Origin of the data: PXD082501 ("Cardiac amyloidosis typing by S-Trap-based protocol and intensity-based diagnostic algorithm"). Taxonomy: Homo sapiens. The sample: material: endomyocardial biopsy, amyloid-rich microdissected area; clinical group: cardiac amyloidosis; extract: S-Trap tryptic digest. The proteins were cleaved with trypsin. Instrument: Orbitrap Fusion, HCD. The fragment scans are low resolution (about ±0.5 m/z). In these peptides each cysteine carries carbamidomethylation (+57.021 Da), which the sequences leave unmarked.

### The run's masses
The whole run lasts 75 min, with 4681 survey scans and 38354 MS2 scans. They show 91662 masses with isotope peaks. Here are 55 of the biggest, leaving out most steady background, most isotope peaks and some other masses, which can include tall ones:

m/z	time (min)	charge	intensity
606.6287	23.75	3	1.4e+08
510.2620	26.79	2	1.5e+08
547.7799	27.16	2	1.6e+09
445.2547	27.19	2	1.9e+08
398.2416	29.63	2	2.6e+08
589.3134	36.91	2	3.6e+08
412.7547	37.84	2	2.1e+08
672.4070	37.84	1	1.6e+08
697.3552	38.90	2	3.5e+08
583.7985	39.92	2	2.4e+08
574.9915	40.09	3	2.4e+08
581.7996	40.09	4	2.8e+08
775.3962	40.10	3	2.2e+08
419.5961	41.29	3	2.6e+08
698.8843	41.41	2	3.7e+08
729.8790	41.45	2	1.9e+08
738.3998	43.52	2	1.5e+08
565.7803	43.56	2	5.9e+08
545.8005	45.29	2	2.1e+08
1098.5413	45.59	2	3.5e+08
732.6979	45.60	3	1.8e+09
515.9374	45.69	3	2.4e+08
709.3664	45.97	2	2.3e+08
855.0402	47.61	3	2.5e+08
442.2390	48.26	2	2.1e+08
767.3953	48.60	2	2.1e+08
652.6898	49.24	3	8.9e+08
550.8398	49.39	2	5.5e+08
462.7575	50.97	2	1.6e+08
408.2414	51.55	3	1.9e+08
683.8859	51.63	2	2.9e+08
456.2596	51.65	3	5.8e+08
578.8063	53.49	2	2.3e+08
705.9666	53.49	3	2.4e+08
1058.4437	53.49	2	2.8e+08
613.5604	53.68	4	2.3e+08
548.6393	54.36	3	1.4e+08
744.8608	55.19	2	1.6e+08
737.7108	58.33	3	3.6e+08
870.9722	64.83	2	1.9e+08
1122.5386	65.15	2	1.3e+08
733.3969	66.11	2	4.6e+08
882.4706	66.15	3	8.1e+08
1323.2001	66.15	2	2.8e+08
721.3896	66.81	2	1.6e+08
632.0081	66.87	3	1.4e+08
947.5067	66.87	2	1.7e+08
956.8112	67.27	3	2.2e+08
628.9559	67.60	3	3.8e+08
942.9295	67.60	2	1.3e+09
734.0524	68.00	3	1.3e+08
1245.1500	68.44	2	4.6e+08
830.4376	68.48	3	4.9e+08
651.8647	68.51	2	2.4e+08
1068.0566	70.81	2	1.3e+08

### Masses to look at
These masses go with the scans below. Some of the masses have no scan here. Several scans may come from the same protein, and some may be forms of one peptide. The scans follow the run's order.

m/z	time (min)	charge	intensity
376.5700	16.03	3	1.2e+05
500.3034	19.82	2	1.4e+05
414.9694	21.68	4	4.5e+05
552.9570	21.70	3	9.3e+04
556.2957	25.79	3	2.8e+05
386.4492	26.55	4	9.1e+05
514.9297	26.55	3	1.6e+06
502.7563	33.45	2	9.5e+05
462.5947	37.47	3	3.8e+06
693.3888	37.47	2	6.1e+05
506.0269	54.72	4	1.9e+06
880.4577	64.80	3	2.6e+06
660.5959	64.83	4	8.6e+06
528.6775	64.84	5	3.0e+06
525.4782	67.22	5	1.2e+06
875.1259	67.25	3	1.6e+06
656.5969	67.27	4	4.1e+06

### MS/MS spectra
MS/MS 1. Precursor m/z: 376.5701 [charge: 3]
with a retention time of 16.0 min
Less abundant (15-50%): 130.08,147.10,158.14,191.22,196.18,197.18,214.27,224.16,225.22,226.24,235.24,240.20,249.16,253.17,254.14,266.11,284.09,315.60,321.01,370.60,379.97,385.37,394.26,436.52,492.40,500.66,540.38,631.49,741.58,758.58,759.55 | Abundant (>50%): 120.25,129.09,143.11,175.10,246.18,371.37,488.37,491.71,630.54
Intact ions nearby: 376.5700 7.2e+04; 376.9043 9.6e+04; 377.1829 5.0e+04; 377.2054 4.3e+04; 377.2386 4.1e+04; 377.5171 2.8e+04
Peptide call: KQIQK(me)LEAR
Certainty: 45%
Could also be: KQLQK(me)LEAR 45%
Interpreted peaks for the leading candidate: 175.10 is y1, 246.18 is y2, 488.37 is y4, 630.54 is y5, 315.60 is y5^2, 758.58 is y6, 379.97 is y6^2, 436.52 is y7^2, 500.66 is y8^2, 129.09 is b2^2, 321.01 is b5^2, 214.27 is b5^3, 158.14 is y1-NH3, 240.20 is b2-NH3, 631.49 is y5 13C, 759.55 is y6 13C

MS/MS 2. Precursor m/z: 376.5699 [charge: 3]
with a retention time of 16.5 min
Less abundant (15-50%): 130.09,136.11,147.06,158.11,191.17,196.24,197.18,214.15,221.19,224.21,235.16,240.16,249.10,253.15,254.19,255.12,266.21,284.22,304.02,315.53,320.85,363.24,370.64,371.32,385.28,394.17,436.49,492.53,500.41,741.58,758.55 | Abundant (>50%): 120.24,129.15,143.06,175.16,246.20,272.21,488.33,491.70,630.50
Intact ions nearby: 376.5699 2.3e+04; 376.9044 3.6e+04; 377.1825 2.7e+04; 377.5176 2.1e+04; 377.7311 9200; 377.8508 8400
Peptide call: KQIQK(me)LEAR
Certainty: 45%
Could also be: KQLQK(me)LEAR 45%
Interpreted peaks for the leading candidate: 175.16 is y1, 246.20 is y2, 488.33 is y4, 630.50 is y5, 758.55 is y6, 436.49 is y7^2, 500.41 is y8^2, 129.15 is b2^2, 320.85 is b5^2, 158.11 is y1-NH3, 240.16 is b2-NH3, 370.64 is p-H2O^3

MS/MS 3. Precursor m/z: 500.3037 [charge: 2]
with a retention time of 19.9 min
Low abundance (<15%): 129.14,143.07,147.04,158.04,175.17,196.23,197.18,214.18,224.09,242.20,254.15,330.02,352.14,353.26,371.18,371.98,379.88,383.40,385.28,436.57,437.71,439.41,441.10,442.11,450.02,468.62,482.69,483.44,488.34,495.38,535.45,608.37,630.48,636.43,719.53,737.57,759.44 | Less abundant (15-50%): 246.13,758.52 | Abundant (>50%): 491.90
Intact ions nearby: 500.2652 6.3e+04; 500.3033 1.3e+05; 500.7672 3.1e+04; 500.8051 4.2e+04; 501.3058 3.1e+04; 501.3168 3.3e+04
Peptide call: QIQK(me)LEAR
Certainty: 45%
Could also be: QLQK(me)LEAR 45%
Interpreted peaks for the leading candidate: 175.17 is y1, 246.13 is y2, 488.34 is y4, 630.48 is y5, 758.52 is y6, 379.88 is y6^2, 242.20 is b2, 495.38 is b4-NH3, 608.37 is b5-NH3, 214.18 is a2, 759.44 is y6 13C

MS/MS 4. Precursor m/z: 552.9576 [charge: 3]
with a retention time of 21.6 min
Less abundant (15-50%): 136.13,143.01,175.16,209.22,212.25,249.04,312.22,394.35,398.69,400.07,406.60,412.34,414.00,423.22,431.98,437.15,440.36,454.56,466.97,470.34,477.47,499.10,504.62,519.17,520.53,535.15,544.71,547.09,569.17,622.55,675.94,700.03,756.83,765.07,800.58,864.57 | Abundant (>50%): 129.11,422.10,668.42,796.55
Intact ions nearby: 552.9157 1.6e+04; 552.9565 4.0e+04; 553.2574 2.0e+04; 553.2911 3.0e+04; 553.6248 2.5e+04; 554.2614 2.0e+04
Peptide call: KNM(ox)EQTIKDLQHR
Certainty: 99%
Interpreted peaks: 175.16 is y1, 312.22 is y2, 440.36 is y3, 668.42 is y5, 796.55 is y6, 398.69 is y6^2, 765.07 is y12^2, 519.17 is b4, 547.09 is p-H2O^3

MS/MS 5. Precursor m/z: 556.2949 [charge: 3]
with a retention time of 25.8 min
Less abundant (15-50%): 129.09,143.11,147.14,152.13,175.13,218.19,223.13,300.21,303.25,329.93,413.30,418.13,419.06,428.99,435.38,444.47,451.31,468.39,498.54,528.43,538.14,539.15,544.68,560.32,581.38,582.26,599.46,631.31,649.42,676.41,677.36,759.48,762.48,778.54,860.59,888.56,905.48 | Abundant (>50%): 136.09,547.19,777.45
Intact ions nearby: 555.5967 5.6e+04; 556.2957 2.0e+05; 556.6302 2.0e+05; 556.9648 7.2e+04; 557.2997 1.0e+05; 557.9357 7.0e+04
Peptide call: IKE(me)LTYQTEEDRK
Certainty: 55%
Could also be: IK(me)ELTYQTEEDRK 25%
Interpreted peaks for the leading candidate: 147.14 is y1, 303.25 is y2, 152.13 is y2^2, 547.19 is y4, 676.41 is y5, 905.48 is y7, 599.46 is b5, 300.21 is b5^2, 762.48 is b6, 129.09 is y1-H2O, 444.47 is y7-H2O^2, 581.38 is b5-H2O, 777.45 is y6 or y12^2, 136.09 is imm(Y), 677.36 is y5 13C

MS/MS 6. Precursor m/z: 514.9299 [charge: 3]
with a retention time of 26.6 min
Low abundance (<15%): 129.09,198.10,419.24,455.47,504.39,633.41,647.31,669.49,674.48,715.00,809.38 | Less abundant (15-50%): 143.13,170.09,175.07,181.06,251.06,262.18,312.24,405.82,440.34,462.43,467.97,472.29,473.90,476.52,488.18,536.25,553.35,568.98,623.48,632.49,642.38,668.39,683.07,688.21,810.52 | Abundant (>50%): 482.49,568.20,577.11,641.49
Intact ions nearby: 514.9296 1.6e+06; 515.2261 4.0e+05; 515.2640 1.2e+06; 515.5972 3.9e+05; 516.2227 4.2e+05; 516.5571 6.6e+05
Against scan 4, the neutral mass is about 114.08 Da lighter. The peaks in common include scan 4's y1, y2, y3 and y5.
Peptide call: NM(ox)EQTIK(me)DLQHR
Certainty: 90%
Interpreted peaks: 175.07 is y1, 312.24 is y2, 440.34 is y3, 553.35 is y4, 668.39 is y5, 810.52 is y6, 405.82 is y6^2, 462.43 is y7^2, 577.11 is y9^2, 641.49 is y10^2, 715.00 is y11^2, 262.18 is b2, 632.49 is y10-H2O^2, 669.49 is y5 13C

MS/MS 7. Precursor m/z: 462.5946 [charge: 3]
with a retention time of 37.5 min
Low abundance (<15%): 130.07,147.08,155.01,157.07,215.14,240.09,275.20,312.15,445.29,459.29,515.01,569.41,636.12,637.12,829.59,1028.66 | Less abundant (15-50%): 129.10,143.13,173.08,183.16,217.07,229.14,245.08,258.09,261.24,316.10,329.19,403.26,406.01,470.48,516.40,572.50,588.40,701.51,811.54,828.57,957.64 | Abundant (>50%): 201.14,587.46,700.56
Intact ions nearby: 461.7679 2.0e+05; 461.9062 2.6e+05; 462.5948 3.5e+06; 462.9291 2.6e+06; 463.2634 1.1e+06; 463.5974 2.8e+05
Peptide call: LDEAEQLALK(me)GGK
Certainty: 40%
Could also be: LDEAEQIALK(me)GGK 40%
Interpreted peaks for the leading candidate: 147.08 is y1, 261.24 is y3, 403.26 is y4, 516.40 is y5, 587.46 is y6, 700.56 is y7, 828.57 is y8, 957.64 is y9, 1028.66 is y10, 515.01 is y10^2, 229.14 is b2, 215.14 is b4^2, 129.10 is y1-H2O, 811.54 is y8-NH3, 470.48 is y9-H2O^2, 201.14 is a2, 588.40 is y6 13C, 701.51 is y7 13C, 829.59 is y8 13C

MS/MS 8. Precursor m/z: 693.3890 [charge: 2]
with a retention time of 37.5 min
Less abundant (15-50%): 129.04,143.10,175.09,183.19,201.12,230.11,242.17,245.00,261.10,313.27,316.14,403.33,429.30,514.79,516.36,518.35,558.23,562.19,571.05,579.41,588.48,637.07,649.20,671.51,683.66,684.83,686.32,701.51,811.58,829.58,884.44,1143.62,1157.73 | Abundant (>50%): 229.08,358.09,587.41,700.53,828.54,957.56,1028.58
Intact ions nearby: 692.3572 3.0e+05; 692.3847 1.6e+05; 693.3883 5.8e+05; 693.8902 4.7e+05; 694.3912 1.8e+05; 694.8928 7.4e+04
Peptide call: LDEAEQLALK(me)GGK
Certainty: 45%
Could also be: LDEAEQIALK(me)GGK 45%
Interpreted peaks for the leading candidate: 261.10 is y3, 403.33 is y4, 516.36 is y5, 587.41 is y6, 700.53 is y7, 828.54 is y8, 957.56 is y9, 1028.58 is y10, 514.79 is y10^2, 1157.73 is y11, 579.41 is y11^2, 637.07 is y12^2, 229.08 is b2, 358.09 is b3, 429.30 is b4, 558.23 is b5, 686.32 is b6, 129.04 is y1-H2O, 811.58 is y8-NH3, 201.12 is a2, 588.48 is y6 13C, 701.51 is y7 13C

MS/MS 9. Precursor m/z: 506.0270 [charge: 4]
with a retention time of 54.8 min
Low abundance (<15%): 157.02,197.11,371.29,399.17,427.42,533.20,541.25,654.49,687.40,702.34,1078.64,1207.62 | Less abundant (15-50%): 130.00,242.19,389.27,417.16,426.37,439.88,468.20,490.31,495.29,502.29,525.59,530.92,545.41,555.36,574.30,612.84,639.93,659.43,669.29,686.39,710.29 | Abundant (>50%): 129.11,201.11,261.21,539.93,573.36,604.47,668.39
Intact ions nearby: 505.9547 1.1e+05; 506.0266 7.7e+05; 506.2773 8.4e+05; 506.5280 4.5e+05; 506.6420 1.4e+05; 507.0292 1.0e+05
Peptide call: DLQHRLDEAEQLALKGGK
Certainty: 50%
Could also be: DLQHRLDEAEQIALKGGK 50%
Interpreted peaks for the leading candidate: 261.21 is y3, 389.27 is y4, 502.29 is y5, 573.36 is y6, 439.88 is b7^2, 1078.64 is b9, 539.93 is b9^2, 1207.62 is b10, 604.47 is b10^2, 668.39 is b11^2, 129.11 is y1-H2O, 371.29 is y4-H2O, 555.36 is y6-H2O, 530.92 is b9-H2O^2, 659.43 is b11-H2O^2, 201.11 is a2, 686.39 is y7 or y13^2, 574.30 is y6 13C

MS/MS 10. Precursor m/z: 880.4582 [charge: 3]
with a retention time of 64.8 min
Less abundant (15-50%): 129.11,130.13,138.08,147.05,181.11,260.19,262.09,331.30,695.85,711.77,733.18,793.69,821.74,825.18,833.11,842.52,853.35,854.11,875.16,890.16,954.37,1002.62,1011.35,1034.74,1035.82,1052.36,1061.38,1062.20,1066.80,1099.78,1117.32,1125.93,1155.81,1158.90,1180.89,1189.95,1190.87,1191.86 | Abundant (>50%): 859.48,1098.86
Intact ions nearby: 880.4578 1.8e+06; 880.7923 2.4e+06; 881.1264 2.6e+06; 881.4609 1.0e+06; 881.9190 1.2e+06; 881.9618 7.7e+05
Against scan 6, the neutral mass is about 1096.58 Da heavier. The peaks in common include scan 6's b2. Shifted by that mass, divided by the ion's charge: that scan's y6^2 to 954.37 (y16^2 here), y10^2 to 1189.95 (y20^2 here).
Peptide call: NM(ox)EQTIKDLQHRLDEAEQIALK
Certainty: 90%
Interpreted peaks: 147.05 is y1, 260.19 is y2, 331.30 is y3, 711.77 is y12^2, 890.16 is y15^2, 954.37 is y16^2, 1061.38 is y18^2, 1189.95 is y20^2, 793.69 is y20^3, 842.52 is y21^3, 262.09 is b2, 733.18 is b6, 1034.74 is b17^2, 1098.86 is b18^2, 1190.87 is b20^2, 129.11 is y1-H2O, 1052.36 is y18-H2O^2

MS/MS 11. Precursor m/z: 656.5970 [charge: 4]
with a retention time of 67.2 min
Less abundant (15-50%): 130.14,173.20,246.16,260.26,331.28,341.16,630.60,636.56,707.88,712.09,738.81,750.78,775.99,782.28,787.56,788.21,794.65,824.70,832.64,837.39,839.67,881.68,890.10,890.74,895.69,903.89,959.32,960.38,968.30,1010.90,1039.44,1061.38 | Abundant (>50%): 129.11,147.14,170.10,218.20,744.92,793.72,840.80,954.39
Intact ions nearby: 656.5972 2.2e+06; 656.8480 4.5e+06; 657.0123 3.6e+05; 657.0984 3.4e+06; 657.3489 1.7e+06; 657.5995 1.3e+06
Compared with scan 10, this peptide measures about 15.99 Da lighter. The peaks in common include that scan's y1, y2, y3, y12^2, y15^2, y16^2, y18^2 and y20^3. Shifted by that mass, divided by the ion's charge: scan 10's b2 to 246.16, y21^3 to 837.39.
Peptide call: NMEQTIKDLQHRLDEAEQIALK
Certainty: 99%
Interpreted peaks: 147.14 is y1, 260.26 is y2, 331.28 is y3, 712.09 is y12^2, 775.99 is y13^2, 832.64 is y14^2, 890.10 is y15^2, 954.39 is y16^2, 636.56 is y16^3, 1010.90 is y17^2, 1061.38 is y18^2, 707.88 is y18^3, 750.78 is y19^3, 793.72 is y20^3, 837.39 is y21^3, 246.16 is b2, 129.11 is y1-H2O, 630.60 is y16-H2O^3, 738.81 is b12-H2O^2, 218.20 is a2

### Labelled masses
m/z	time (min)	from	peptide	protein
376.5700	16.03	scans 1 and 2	KQIQK(me)LEAR (I or L uncertain)	MYH7 (or a close relative)
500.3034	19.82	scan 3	QIQK(me)LEAR (I or L uncertain)	MYH7 (or a close relative)
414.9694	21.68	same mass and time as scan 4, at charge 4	KNM(ox)EQTIKDLQHR	MYH7 (or a close relative)
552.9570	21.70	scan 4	KNM(ox)EQTIKDLQHR	MYH7 (or a close relative)
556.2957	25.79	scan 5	IKE(me)LTYQTEEDRK (uncertain)	MYH7, if the peptide is right
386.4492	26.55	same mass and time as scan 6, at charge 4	NM(ox)EQTIK(me)DLQHR	MYH7 (or a close relative)
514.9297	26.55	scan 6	NM(ox)EQTIK(me)DLQHR	MYH7 (or a close relative)
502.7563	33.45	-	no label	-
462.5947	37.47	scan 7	LDEAEQLALK(me)GGK (only a guess)	MYH7 (or a close relative), if the peptide is right
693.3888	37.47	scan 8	LDEAEQLALK(me)GGK (I or L uncertain)	MYH7 (or a close relative)
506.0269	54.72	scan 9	DLQHRLDEAEQLALKGGK (I or L uncertain)	MYH7 (or a close relative)
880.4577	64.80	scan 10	NM(ox)EQTIKDLQHRLDEAEQIALK	MYH7 (or a close relative)
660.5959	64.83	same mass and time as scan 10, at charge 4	NM(ox)EQTIKDLQHRLDEAEQIALK	MYH7 (or a close relative)
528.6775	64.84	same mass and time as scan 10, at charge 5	NM(ox)EQTIKDLQHRLDEAEQIALK	MYH7 (or a close relative)
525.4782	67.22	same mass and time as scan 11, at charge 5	NMEQTIKDLQHRLDEAEQIALK	MYH7 (or a close relative)
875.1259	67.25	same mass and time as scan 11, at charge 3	NMEQTIKDLQHRLDEAEQIALK	MYH7 (or a close relative)
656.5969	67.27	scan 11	NMEQTIKDLQHRLDEAEQIALK	MYH7 (or a close relative)

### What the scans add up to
- Scans 1, 2, 3, 4, 6, 8, 9, 10 and 11: 7 peptides of Myosin-7 (MYH7, P12883). These scans cover residues 1784-1818 of its 1935 residues. Each could also come from a close relative. Scans 5 and 7 may belong here too.